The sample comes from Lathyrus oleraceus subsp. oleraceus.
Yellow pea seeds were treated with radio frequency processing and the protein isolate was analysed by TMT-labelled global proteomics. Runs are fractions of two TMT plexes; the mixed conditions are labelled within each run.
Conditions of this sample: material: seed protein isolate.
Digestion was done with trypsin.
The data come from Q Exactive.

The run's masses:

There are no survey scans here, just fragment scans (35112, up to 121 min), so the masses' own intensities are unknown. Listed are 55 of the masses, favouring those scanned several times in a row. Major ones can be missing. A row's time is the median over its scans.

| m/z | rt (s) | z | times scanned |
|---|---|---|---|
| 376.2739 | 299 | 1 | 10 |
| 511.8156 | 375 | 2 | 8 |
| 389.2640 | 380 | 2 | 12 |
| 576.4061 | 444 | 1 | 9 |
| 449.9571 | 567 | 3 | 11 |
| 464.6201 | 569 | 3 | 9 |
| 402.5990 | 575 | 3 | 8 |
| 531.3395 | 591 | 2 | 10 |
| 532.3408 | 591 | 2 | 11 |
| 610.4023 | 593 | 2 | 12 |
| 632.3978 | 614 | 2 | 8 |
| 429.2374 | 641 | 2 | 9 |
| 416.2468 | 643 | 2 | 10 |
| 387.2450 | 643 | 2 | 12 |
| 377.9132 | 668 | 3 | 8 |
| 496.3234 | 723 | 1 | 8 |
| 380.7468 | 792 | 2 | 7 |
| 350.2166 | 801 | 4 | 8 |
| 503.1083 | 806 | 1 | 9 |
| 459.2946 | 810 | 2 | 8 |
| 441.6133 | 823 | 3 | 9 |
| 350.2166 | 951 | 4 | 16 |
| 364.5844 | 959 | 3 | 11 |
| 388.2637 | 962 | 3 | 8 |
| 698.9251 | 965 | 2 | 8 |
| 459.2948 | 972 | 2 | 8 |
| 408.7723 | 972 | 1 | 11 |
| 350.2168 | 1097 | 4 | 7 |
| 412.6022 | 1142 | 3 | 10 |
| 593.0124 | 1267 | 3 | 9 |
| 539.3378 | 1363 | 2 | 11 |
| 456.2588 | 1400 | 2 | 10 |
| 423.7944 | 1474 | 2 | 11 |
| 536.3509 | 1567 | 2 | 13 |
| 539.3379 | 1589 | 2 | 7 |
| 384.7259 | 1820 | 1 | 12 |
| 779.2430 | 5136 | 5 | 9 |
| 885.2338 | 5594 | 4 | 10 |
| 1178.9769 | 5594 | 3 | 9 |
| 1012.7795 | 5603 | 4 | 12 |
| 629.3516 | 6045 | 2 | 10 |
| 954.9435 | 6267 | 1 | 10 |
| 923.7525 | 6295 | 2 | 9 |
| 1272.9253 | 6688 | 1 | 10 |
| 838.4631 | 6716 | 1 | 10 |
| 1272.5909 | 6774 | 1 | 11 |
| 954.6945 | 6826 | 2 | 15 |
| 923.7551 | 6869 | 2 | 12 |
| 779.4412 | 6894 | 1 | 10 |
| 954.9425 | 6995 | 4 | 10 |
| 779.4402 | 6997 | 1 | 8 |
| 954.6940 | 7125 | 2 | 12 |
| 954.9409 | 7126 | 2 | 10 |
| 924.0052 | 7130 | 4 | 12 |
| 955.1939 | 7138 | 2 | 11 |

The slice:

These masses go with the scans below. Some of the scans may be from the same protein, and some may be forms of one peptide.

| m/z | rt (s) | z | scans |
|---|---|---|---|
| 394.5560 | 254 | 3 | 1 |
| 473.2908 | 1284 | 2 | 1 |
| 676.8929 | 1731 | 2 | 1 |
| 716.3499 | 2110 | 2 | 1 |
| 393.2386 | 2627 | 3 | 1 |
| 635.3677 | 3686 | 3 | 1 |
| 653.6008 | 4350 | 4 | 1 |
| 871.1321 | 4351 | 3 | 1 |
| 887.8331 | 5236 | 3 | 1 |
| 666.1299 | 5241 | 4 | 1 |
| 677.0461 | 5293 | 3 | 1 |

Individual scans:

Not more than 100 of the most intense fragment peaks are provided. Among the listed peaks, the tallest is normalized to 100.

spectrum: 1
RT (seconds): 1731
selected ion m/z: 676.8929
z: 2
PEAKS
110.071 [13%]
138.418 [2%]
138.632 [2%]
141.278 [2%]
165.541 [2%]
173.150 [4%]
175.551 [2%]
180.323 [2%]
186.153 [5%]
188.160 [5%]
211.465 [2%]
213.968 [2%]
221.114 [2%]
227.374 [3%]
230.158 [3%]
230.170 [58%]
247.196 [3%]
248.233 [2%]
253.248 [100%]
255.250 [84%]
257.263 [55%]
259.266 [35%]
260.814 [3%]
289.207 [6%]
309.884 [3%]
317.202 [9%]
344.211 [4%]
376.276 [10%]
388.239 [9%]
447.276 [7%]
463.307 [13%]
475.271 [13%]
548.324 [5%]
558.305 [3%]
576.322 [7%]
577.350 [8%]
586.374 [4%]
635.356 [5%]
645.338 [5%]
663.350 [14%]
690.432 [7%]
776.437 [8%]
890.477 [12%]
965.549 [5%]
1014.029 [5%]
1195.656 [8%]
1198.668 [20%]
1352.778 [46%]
Proposed peptides:
  [TMT6plex]-SASTSLNSK[TMT6plex]: very strong
Source protein: T-complex protein 1 subunit delta (KIW84_070236, A0A9D4VFP7)
Assigned peaks: 230.170 is tag ion | 289.207 is a1+ | 317.202 is b1+ | 376.276 is y1+ | 388.239 is b2+ | 447.276 is a3+ | 463.307 is y2+ | 475.271 is b3+ | 548.324 is a4+ | 558.305 is b4-H2O+ | 576.322 is b4+ | 577.350 is y3+ | 635.356 is a5+ | 645.338 is b5-H2O+ | 663.350 is b5+ | 690.432 is y4+ | 776.437 is b6+ | 890.477 is b7+ | 965.549 is y7+ | 1352.778 is precursor+

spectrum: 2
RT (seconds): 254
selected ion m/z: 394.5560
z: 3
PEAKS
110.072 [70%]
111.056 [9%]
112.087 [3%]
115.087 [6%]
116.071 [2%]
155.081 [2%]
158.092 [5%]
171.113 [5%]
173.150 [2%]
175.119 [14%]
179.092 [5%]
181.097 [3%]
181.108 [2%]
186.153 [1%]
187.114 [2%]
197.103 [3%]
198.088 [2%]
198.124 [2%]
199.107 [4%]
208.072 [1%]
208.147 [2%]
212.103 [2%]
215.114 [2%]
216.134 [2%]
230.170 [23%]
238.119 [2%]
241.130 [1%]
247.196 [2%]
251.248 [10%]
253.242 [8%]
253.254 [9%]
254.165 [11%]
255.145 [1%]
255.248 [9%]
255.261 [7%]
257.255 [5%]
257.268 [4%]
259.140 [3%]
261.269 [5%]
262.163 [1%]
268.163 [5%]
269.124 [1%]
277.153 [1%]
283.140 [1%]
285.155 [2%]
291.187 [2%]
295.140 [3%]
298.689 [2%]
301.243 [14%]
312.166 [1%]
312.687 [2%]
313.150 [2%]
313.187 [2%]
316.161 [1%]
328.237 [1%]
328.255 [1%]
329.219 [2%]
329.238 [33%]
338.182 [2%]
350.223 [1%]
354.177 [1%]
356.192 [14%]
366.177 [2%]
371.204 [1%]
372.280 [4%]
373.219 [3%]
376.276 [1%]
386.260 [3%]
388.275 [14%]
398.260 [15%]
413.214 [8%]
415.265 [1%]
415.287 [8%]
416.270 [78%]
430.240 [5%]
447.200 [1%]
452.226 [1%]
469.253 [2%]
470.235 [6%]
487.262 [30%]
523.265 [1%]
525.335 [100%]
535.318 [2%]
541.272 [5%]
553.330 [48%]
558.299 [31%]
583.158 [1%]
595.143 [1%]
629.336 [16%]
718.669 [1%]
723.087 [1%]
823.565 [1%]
Proposed peptides:
  [TMT6plex]-VSHAAGGPTR: strong
Source protein: T-complex protein 1 subunit delta (KIW84_070236, A0A9D4VFP7)
Assigned peaks: 110.072 is immonium H | 112.087 is immonium R-NH3 | 155.081 is GP internal | 158.092 is y1-NH3+ | 171.113 is PT-CO internal | 175.119 is y1+ | 181.097 is PT-H2O internal | 187.114 is y3++ | 199.107 is PT internal | 212.103 is GGP internal | 230.170 is tag ion | 259.140 is y2-NH3+ | 268.163 is b3-H2O++ | 283.140 is AGGP internal | 301.243 is a1+ | 312.687 is b4++ | 313.150 is GGPT internal | 329.238 is b1+ | 356.192 is y3-NH3+ | 373.219 is y3+ | 388.275 is a2+ | 398.260 is b2-H2O+ | 413.214 is y4-NH3+ | 416.270 is b2+ | 430.240 is y4+ | 469.253 is y5-H2O+ | 470.235 is y5-NH3+ | 487.262 is y5+ | 525.335 is a3+ | 535.318 is b3-H2O+ | 541.272 is y6-NH3+ | 553.330 is b3+ | 558.299 is y6+ | 629.336 is y7+

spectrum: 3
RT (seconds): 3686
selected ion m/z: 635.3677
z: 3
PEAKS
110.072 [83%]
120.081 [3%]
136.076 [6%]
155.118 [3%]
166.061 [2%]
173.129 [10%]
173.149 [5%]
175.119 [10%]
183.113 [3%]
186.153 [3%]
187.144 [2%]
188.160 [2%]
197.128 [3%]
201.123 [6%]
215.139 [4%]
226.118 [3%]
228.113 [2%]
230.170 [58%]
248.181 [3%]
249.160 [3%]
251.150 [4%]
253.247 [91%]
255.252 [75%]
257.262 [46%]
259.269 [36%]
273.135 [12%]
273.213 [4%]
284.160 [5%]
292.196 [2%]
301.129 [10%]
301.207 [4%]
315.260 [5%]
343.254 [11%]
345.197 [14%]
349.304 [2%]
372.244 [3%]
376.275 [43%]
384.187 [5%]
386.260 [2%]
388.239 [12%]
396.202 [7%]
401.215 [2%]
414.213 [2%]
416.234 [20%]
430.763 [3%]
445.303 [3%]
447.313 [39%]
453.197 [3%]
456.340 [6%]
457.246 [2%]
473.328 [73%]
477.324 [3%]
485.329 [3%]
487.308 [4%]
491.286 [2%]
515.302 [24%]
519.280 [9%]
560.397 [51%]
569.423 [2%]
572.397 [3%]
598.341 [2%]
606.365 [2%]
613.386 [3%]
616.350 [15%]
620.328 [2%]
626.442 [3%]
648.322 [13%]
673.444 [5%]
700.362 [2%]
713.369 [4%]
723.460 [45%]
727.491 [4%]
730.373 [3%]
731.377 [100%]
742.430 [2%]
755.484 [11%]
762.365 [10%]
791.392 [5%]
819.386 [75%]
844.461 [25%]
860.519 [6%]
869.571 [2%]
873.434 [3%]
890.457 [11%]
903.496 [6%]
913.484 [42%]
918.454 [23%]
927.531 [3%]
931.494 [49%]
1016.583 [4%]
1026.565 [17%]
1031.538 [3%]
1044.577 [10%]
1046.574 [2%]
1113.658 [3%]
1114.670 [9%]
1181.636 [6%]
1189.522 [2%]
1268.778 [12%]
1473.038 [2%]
Proposed peptides:
  [TMT6plex]-DAVTDLSLHYLAK[TMT6plex]: very strong
Source protein: T-complex protein 1 subunit delta (KIW84_070236, A0A9D4VFP7)
Assigned peaks: 110.072 is immonium H | 136.076 is immonium Y | 173.129 is VT-CO internal | 183.113 is VT-H2O internal | 201.123 is VT internal | 230.170 is tag ion | 251.150 is LH internal | 273.135 is HY-CO internal | 301.129 is HY internal | 345.197 is b1+ | 376.275 is y1+ | 388.239 is a2+ | 414.213 is LHY internal | 416.234 is b2+ | 430.763 is y5++ | 447.313 is y2+ | 487.308 is y6++ | 515.302 is b3+ | 560.397 is y3+ | 598.341 is b4-H2O+ | 616.350 is b4+ | 713.369 is b5-H2O+ | 723.460 is y4+ | 731.377 is b5+ | 844.461 is b6+ | 860.519 is y5+ | 903.496 is a7+ | 913.484 is b7-H2O+ | 931.494 is b7+ | 1016.583 is a8+ | 1026.565 is b8-H2O+ | 1044.577 is b8+ | 1181.636 is b9+
Probable co-eluting peptide: [TMT6plex]-LLLGEIPER (2+), giving 175.119 is y1+ | 401.215 is y3+ | 456.340 is b2+ | 569.423 is b3+ | 626.442 is b4+ | 700.362 is y6+ | 755.484 is b5+

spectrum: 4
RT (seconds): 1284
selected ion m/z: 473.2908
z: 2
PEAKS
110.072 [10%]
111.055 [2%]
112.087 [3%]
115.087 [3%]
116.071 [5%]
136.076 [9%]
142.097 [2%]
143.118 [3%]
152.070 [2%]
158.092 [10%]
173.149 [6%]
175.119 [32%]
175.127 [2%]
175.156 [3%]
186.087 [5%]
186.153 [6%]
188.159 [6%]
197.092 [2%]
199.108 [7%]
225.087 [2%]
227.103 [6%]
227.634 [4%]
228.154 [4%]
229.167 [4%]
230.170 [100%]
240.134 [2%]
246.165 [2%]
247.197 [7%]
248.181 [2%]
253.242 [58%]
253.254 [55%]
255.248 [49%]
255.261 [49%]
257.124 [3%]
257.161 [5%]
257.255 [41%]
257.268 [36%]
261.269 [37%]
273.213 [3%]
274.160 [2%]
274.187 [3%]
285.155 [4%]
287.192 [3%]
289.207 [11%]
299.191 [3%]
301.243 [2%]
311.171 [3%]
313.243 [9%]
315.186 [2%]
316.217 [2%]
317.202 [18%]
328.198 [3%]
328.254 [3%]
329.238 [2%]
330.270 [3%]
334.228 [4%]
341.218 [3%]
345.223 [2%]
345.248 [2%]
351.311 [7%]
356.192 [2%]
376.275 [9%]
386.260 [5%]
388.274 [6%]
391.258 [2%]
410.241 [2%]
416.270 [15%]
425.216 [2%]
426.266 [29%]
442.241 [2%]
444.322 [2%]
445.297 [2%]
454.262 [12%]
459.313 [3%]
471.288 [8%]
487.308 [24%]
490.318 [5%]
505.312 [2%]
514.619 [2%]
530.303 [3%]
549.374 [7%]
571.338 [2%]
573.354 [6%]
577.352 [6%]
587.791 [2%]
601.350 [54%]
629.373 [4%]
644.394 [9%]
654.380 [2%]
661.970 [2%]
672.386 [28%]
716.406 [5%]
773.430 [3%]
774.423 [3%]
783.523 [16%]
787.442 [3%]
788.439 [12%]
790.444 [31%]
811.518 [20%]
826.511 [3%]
Proposed peptides:
  [TMT6plex]-SVANAVR: strong
Source protein: T-complex protein 1 subunit delta (KIW84_070236, A0A9D4VFP7)
Assigned peaks: 112.087 is immonium R-NH3 | 158.092 is y1-NH3+ | 175.119 is y1+ | 230.170 is tag ion | 257.124 is ANA internal | 257.161 is y2-NH3+ | 274.187 is y2+ | 285.155 is VAN internal | 289.207 is a1+ | 315.186 is y6++ | 317.202 is b1+ | 328.198 is y3-NH3+ | 345.223 is y3+ | 356.192 is VANA internal | 388.274 is a2+ | 416.270 is b2+ | 442.241 is y4-NH3+ | 459.313 is a3+ | 487.308 is b3+ | 530.303 is y5+ | 573.354 is a4+ | 601.350 is b4+ | 629.373 is y6+ | 644.394 is a5+ | 654.380 is b5-H2O+ | 672.386 is b5+

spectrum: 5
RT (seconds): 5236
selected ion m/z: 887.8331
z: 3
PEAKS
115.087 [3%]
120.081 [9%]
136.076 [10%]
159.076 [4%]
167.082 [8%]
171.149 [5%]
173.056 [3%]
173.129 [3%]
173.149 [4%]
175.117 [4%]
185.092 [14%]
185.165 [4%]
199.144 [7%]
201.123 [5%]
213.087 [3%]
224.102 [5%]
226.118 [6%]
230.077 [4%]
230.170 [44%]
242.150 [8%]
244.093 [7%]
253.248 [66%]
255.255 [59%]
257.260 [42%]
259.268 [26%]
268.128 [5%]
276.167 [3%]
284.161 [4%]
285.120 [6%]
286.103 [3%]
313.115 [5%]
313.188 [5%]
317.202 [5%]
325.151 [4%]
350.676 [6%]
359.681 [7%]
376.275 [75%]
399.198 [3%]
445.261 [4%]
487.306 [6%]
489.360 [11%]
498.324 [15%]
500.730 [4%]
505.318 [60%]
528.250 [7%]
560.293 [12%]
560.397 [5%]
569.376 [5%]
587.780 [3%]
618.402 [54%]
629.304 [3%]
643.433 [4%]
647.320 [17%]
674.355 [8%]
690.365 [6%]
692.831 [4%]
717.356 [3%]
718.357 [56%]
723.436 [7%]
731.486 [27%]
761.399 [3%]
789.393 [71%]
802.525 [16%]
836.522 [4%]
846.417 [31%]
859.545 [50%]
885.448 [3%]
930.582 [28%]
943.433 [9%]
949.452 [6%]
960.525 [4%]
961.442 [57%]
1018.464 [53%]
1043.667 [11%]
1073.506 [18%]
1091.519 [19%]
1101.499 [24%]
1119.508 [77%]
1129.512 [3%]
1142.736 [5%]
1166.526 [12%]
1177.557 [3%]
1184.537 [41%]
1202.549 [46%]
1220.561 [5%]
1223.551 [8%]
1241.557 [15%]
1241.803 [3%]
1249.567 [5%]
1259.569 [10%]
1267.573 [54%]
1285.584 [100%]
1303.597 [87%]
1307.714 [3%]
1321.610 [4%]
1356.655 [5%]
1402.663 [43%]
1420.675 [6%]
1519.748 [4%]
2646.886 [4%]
Proposed peptides:
  [TMT6plex]-SQDSAAGDGTTTVVVIAGALLEK[TMT6plex]: very strong
Source protein: T-complex protein 1 subunit delta (KIW84_070236, A0A9D4VFP7)
Assigned peaks: 159.076 is SA internal | 171.149 is VV-CO internal | 173.056 is GD internal | 173.129 is TV-CO internal | 199.144 is VV internal | 201.123 is TV internal | 230.077 is GDG internal | 230.170 is tag ion | 242.150 is IAG internal | 244.093 is QD internal | 313.188 is IAGA internal | 317.202 is b1+ | 376.275 is y1+ | 445.261 is b2+ | 487.306 is y2-H2O+ | 505.318 is y2+ | 560.293 is b3+ | 618.402 is y3+ | 629.304 is b4-H2O+ | 647.320 is b4+ | 690.365 is a5+ | 718.357 is b5+ | 731.486 is y4+ | 761.399 is a6+ | 789.393 is b6+ | 802.525 is y5+ | 846.417 is b7+ | 859.545 is y6+ | 930.582 is y7+ | 943.433 is b8-H2O+ | 961.442 is b8+ | 1018.464 is b9+ | 1043.667 is y8+ | 1091.519 is a10+ | 1101.499 is b10-H2O+ | 1119.508 is b10+ | 1142.736 is y9+ | 1202.549 is b11-H2O+ | 1220.561 is b11+ | 1241.803 is y10+ | 1303.597 is b12-H2O+ | 1321.610 is b12+ | 1402.663 is b13-H2O+ | 1420.675 is b13+ | 1519.748 is b14+

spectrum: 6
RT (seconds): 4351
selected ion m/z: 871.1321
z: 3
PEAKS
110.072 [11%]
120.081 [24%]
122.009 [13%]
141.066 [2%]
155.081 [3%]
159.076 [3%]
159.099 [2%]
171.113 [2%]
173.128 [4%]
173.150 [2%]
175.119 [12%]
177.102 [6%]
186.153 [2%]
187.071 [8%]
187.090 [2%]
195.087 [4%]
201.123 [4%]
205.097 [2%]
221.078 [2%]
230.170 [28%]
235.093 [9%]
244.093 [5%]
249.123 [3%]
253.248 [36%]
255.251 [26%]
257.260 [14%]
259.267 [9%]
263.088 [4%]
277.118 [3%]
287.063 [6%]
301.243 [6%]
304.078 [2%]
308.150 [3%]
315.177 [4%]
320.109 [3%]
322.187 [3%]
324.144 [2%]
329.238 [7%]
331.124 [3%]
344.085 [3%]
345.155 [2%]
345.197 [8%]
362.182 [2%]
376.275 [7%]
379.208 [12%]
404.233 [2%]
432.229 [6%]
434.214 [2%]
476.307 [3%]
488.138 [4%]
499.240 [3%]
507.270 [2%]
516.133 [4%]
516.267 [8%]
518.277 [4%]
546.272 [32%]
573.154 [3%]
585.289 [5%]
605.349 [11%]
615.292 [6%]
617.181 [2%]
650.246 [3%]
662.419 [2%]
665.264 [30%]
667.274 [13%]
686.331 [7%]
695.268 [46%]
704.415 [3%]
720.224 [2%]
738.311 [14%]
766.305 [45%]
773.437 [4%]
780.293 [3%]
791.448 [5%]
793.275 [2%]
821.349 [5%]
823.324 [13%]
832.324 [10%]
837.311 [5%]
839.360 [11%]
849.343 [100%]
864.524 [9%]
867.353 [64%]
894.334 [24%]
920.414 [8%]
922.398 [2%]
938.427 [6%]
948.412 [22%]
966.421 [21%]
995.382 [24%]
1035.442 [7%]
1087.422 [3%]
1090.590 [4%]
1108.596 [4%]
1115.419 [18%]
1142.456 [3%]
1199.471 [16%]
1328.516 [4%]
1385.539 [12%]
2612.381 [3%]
Proposed peptides:
  [TMT6plex]-VFEVSLADLQGDEDNAFRK[TMT6plex]: strong
Source protein: Small ribosomal subunit protein eS1 (KIW84_046421, A0A9D5AY71)
Assigned peaks: 120.081 is immonium F | 230.170 is tag ion | 301.243 is a1+ | 329.238 is b1+ | 376.275 is y1+ | 476.307 is b2+ | 605.349 is b3+ | 662.419 is y3-NH3+ | 704.415 is b4+ | 773.437 is b5-H2O+ | 791.448 is b5+ | 864.524 is y5+ | 1090.590 is b8+ | 1108.596 is y7+

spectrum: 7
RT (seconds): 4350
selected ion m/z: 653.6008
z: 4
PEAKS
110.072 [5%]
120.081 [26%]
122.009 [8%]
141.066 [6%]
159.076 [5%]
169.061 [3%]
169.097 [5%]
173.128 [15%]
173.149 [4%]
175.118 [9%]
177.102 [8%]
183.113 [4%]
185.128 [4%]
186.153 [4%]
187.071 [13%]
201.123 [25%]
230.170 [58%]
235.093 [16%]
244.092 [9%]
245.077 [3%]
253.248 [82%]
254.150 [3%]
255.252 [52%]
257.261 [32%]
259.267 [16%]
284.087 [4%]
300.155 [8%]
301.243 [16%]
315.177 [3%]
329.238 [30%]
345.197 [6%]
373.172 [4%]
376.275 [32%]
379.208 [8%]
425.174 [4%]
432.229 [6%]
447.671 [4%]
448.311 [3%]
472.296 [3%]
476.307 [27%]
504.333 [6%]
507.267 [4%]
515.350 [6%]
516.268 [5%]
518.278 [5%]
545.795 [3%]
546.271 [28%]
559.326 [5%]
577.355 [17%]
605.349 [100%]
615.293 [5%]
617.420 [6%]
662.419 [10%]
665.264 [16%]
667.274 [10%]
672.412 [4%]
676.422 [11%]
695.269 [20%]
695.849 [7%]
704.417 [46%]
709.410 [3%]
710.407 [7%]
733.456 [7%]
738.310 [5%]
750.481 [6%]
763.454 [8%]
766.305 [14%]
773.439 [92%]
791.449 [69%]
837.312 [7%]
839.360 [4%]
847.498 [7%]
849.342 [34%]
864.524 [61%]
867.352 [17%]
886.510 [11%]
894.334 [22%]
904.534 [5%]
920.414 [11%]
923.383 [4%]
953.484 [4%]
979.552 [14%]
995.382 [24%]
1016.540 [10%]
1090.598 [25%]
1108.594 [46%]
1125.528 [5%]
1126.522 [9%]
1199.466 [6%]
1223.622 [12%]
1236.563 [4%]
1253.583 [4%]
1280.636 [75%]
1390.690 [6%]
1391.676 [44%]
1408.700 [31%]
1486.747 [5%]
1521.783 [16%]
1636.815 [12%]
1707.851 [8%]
Same neutral mass as scan 6, at another charge and at about the same time. The peaks in common include that scan's b2+, b3+, b4+, b5+, b8+, y1+, y5+ and y7+.
Proposed peptides:
  [TMT6plex]-VFEVSLADLQGDEDNAFRK[TMT6plex]: very strong
Source protein: Small ribosomal subunit protein eS1 (KIW84_046421, A0A9D5AY71)
Assigned peaks: 120.081 is immonium F | 159.076 is AD-CO internal | 173.128 is SL-CO internal | 183.113 is SL-H2O internal | 185.128 is LA internal | 187.071 is AD internal | 201.123 is SL internal | 230.170 is tag ion | 245.077 is DE internal | 300.155 is LAD internal | 301.243 is a1+ | 329.238 is b1+ | 376.275 is y1+ | 448.311 is a2+ | 476.307 is b2+ | 515.350 is y2-NH3+ | 545.795 is y7-H2O++ | 546.271 is y12+++ | 577.355 is a3+ | 605.349 is b3+ | 662.419 is y3-NH3+ | 676.422 is a4+ | 695.849 is y10-H2O++ | 704.417 is b4+ | 733.456 is y4-NH3+ | 750.481 is y4+ | 763.454 is a5+ | 773.439 is b5-H2O+ | 791.449 is b5+ | 847.498 is y5-NH3+ | 864.524 is y5+ | 904.534 is b6+ | 979.552 is y6+ | 1090.598 is b8+ | 1108.594 is y7+ | 1223.622 is y8+ | 1280.636 is y9+ | 1390.690 is y10-H2O+ | 1391.676 is y10-NH3+ | 1408.700 is y10+ | 1521.783 is y11+ | 1636.815 is y12+ | 1707.851 is y13+

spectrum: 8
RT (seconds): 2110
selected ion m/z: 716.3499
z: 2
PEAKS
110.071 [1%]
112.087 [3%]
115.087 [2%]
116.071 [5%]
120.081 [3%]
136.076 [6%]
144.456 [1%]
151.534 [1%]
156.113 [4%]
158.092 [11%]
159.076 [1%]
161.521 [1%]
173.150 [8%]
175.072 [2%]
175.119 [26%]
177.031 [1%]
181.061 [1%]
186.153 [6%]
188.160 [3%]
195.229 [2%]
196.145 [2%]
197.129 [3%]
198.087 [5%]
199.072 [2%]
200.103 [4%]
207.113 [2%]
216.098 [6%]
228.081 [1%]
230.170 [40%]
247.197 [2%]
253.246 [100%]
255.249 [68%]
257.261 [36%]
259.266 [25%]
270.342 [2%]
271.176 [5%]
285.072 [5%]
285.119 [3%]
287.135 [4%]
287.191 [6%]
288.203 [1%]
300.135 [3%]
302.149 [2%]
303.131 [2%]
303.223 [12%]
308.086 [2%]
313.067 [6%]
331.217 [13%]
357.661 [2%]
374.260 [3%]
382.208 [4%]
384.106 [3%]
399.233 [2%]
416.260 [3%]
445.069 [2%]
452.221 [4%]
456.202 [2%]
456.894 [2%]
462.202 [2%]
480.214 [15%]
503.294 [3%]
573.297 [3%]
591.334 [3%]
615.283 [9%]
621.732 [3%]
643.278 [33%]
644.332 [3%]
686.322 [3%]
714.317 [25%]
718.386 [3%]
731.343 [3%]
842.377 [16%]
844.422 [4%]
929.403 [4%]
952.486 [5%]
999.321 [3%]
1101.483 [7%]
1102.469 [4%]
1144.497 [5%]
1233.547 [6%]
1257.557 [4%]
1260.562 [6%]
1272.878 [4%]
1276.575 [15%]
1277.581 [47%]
Proposed peptides:
  [+229.1629]-TC[+45.9877]YAQSSQIR: strong
Source protein: Small ribosomal subunit protein eS1 (KIW84_046421, A0A9D5AY71)
Assigned peaks: 112.087 is immonium R-NH3 | 136.076 is immonium Y | 158.092 is y1-NH3+ | 175.119 is y1+ | 230.170 is tag ion | 271.176 is y2-NH3+ | 285.119 is QSS-H2O internal | 287.135 is AQS internal | 288.203 is y2+ | 303.131 is QSS internal | 303.223 is a1+ | 331.217 is b1+ | 384.106 is C[+45.9877]YA internal | 399.233 is y3-NH3+ | 416.260 is y3+ | 452.221 is a2+ | 462.202 is b2-H2O+ | 480.214 is b2+ | 503.294 is y4+ | 573.297 is y5-NH3+ | 615.283 is a3+ | 643.278 is b3+ | 686.322 is a4+ | 714.317 is b4+ | 718.386 is y6+ | 842.377 is b5+ | 929.403 is b6+ | 952.486 is y8+ | 1101.483 is y9+ | 1144.497 is b8+

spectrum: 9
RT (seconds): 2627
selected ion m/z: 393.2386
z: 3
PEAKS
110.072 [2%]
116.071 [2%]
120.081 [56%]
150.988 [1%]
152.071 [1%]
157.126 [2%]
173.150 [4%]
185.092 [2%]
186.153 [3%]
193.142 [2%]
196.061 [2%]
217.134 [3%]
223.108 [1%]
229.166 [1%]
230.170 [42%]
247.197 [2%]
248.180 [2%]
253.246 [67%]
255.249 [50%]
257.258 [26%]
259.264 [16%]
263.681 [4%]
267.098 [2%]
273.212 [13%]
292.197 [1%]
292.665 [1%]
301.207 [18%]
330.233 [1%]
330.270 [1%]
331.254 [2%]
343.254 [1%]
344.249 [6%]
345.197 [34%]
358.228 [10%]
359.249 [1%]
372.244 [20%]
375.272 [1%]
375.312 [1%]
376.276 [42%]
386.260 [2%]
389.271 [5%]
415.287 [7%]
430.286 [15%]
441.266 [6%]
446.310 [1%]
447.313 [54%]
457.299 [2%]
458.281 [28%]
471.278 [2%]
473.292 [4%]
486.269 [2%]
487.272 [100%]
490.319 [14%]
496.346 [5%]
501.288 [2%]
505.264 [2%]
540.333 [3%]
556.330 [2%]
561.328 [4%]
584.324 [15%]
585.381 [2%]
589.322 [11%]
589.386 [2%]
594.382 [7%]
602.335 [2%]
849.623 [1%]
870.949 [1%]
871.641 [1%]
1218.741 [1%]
Proposed peptides:
  [TMT6plex]-AADPFAK[TMT6plex]: very strong
Source protein: Small ribosomal subunit protein eS1 (KIW84_046421, A0A9D5AY71)
Assigned peaks: 120.081 is immonium F | 230.170 is tag ion | 273.212 is a1+ | 301.207 is b1+ | 344.249 is a2+ | 359.249 is y1-NH3+ | 372.244 is b2+ | 376.276 is y1+ | 430.286 is y2-NH3+ | 447.313 is y2+ | 487.272 is b3+ | 556.330 is a4+ | 584.324 is b4+ | 594.382 is y3+

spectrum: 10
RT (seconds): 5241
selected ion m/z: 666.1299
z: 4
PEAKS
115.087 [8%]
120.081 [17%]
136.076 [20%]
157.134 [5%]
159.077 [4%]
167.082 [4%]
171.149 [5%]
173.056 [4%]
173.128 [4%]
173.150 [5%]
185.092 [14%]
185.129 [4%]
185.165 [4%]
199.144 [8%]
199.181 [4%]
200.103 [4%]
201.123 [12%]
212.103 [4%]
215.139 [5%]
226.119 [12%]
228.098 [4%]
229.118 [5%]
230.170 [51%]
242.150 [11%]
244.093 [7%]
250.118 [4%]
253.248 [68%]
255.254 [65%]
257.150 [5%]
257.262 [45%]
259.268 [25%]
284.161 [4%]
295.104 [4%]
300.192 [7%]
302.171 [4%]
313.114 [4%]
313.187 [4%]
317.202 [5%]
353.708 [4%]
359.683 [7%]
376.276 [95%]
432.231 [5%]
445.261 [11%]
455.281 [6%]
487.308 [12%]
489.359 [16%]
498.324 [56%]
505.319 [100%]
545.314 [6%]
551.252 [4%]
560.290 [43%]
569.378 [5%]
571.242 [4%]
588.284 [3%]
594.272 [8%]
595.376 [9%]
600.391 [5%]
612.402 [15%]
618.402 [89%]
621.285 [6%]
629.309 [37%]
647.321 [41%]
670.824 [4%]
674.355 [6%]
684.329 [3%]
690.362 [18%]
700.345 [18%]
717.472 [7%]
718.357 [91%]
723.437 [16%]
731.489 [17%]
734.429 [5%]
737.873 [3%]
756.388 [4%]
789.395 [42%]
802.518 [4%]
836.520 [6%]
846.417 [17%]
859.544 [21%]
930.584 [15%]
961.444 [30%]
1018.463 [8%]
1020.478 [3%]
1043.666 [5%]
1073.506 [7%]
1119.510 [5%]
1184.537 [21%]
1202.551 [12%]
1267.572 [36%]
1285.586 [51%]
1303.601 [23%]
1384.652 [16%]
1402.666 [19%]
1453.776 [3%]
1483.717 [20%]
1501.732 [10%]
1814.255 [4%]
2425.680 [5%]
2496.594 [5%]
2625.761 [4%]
The same neutral mass as scan 5, at another charge and at about the same time. Shared peaks include scan 5's y1+, y2+, y3+, y4+, y5+, y6+, y7+ and y8+.
Proposed peptides:
  [TMT6plex]-SQDSAAGDGTTTVVVIAGALLEK[TMT6plex]: strong
Source protein: T-complex protein 1 subunit delta (KIW84_070236, A0A9D4VFP7)
Assigned peaks: 157.134 is IA-CO internal | 159.077 is SA internal | 171.149 is VV-CO internal | 173.056 is GD internal | 173.128 is TV-CO internal | 185.129 is IA internal | 199.144 is VV internal | 200.103 is AAG internal | 201.123 is TV internal | 230.170 is tag ion | 242.150 is IAG internal | 244.093 is QD internal | 284.161 is TTV-H2O internal | 300.192 is TVV internal | 302.171 is TTV internal | 313.187 is IAGA internal | 317.202 is b1+ | 376.276 is y1+ | 445.261 is b2+ | 487.308 is y2-H2O+ | 505.319 is y2+ | 560.290 is b3+ | 600.391 is y3-H2O+ | 612.402 is y10-H2O++ | 618.402 is y3+ | 629.309 is b4-H2O+ | 647.321 is b4+ | 690.362 is a5+ | 700.345 is b5-H2O+ | 718.357 is b5+ | 731.489 is y4+ | 789.395 is b6+ | 802.518 is y5+ | 846.417 is b7+ | 859.544 is y6+ | 930.584 is y7+ | 961.444 is b8+ | 1018.463 is b9+ | 1043.666 is y8+ | 1119.510 is b10+ | 1202.551 is b11-H2O+ | 1303.601 is b12-H2O+ | 1402.666 is b13-H2O+ | 1501.732 is b14-H2O+

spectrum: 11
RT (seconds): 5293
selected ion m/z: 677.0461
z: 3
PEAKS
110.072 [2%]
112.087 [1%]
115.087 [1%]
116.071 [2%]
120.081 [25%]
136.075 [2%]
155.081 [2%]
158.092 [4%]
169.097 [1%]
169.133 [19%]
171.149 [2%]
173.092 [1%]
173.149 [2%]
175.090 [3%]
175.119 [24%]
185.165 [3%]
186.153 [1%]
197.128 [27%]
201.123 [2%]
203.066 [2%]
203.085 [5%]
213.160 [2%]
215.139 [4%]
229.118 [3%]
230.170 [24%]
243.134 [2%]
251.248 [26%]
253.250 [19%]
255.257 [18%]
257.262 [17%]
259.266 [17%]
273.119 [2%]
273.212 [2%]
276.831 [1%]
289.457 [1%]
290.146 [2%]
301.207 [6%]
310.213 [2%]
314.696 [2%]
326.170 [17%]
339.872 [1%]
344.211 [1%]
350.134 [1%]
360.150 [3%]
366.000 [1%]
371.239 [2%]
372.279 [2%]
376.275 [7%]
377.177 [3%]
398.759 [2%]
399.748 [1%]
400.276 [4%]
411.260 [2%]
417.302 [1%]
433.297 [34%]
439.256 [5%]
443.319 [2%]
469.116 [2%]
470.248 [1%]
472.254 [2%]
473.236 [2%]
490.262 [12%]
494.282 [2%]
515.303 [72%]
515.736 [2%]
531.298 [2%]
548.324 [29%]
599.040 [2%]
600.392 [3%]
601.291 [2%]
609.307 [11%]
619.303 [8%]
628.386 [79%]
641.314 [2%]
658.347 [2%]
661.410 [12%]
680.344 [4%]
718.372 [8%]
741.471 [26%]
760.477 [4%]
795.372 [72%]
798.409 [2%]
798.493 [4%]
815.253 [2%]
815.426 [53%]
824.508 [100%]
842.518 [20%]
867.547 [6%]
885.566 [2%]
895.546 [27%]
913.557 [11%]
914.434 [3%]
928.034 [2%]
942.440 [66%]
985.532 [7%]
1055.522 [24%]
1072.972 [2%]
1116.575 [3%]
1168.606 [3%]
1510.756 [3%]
Proposed peptides:
  [TMT6plex]-AVDILTAMAVPVELSDR: very strong
Source protein: T-complex protein 1 subunit delta (KIW84_070236, A0A9D4VFP7)
Assigned peaks: 112.087 is immonium R-NH3 | 155.081 is TA-H2O internal | 158.092 is y1-NH3+ | 169.133 is VP-CO internal | 173.092 is TA internal | 175.090 is AM-CO internal | 175.119 is y1+ | 197.128 is VP internal | 201.123 is LS internal | 203.066 is SD internal | 203.085 is AM internal | 215.139 is LT internal | 229.118 is DI internal | 230.170 is tag ion | 243.134 is EL internal | 273.119 is y2-NH3+ | 273.212 is a1+ | 290.146 is y2+ | 301.207 is b1+ | 326.170 is PVE internal | 360.150 is y3-NH3+ | 372.279 is a2+ | 377.177 is y3+ | 400.276 is b2+ | 439.256 is PVEL internal | 472.254 is y4-H2O+ | 473.236 is y4-NH3+ | 490.262 is y4+ | 515.303 is b3+ | 600.392 is a4+ | 601.291 is y5-H2O+ | 619.303 is y5+ | 628.386 is b4+ | 641.314 is PVELSD internal | 718.372 is y6+ | 741.471 is b5+ | 815.426 is y7+ | 824.508 is b6-H2O+ | 842.518 is b6+ | 885.566 is a7+ | 895.546 is b7-H2O+ | 913.557 is b7+ | 985.532 is y9+ | 1116.575 is y10+

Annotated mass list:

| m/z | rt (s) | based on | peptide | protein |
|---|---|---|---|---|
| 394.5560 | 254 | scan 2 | [TMT6plex]-VSHAAGGPTR | T-complex protein 1 subunit delta (A0A9D4VFP7) |
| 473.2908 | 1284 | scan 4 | [TMT6plex]-SVANAVR | T-complex protein 1 subunit delta (A0A9D4VFP7) |
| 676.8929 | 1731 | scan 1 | [TMT6plex]-SASTSLNSK[TMT6plex] | T-complex protein 1 subunit delta (A0A9D4VFP7) |
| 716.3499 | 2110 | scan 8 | [+229.1629]-TC[+45.9877]YAQSSQIR | Small ribosomal subunit protein eS1 (A0A9D5AY71) |
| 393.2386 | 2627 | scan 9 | [TMT6plex]-AADPFAK[TMT6plex] | Small ribosomal subunit protein eS1 (A0A9D5AY71) |
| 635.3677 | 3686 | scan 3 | [TMT6plex]-DAVTDLSLHYLAK[TMT6plex] | T-complex protein 1 subunit delta (A0A9D4VFP7) |
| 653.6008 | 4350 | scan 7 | [TMT6plex]-VFEVSLADLQGDEDNAFRK[TMT6plex] | Small ribosomal subunit protein eS1 (A0A9D5AY71) |
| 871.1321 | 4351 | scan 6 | [TMT6plex]-VFEVSLADLQGDEDNAFRK[TMT6plex] | Small ribosomal subunit protein eS1 (A0A9D5AY71) |
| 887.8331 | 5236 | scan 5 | [TMT6plex]-SQDSAAGDGTTTVVVIAGALLEK[TMT6plex] | T-complex protein 1 subunit delta (A0A9D4VFP7) |
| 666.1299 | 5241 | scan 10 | [TMT6plex]-SQDSAAGDGTTTVVVIAGALLEK[TMT6plex] | T-complex protein 1 subunit delta (A0A9D4VFP7) |
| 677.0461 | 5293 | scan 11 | [TMT6plex]-AVDILTAMAVPVELSDR | T-complex protein 1 subunit delta (A0A9D4VFP7) |

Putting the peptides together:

- Scans 1, 2, 3, 4, 5, 10 and 11: 6 peptides of T-complex protein 1 subunit delta (KIW84_070236, A0A9D4VFP7). These scans cover residues 33-39, 87-109, 134-150, 156-164, 223-232 and 299-311 of its 530 residues.
- Scans 6, 7, 8 and 9: 3 peptides of Small ribosomal subunit protein eS1 (KIW84_046421, A0A9D5AY71). These scans cover residues 57-63, 102-120 and 190-199 of its 298 residues.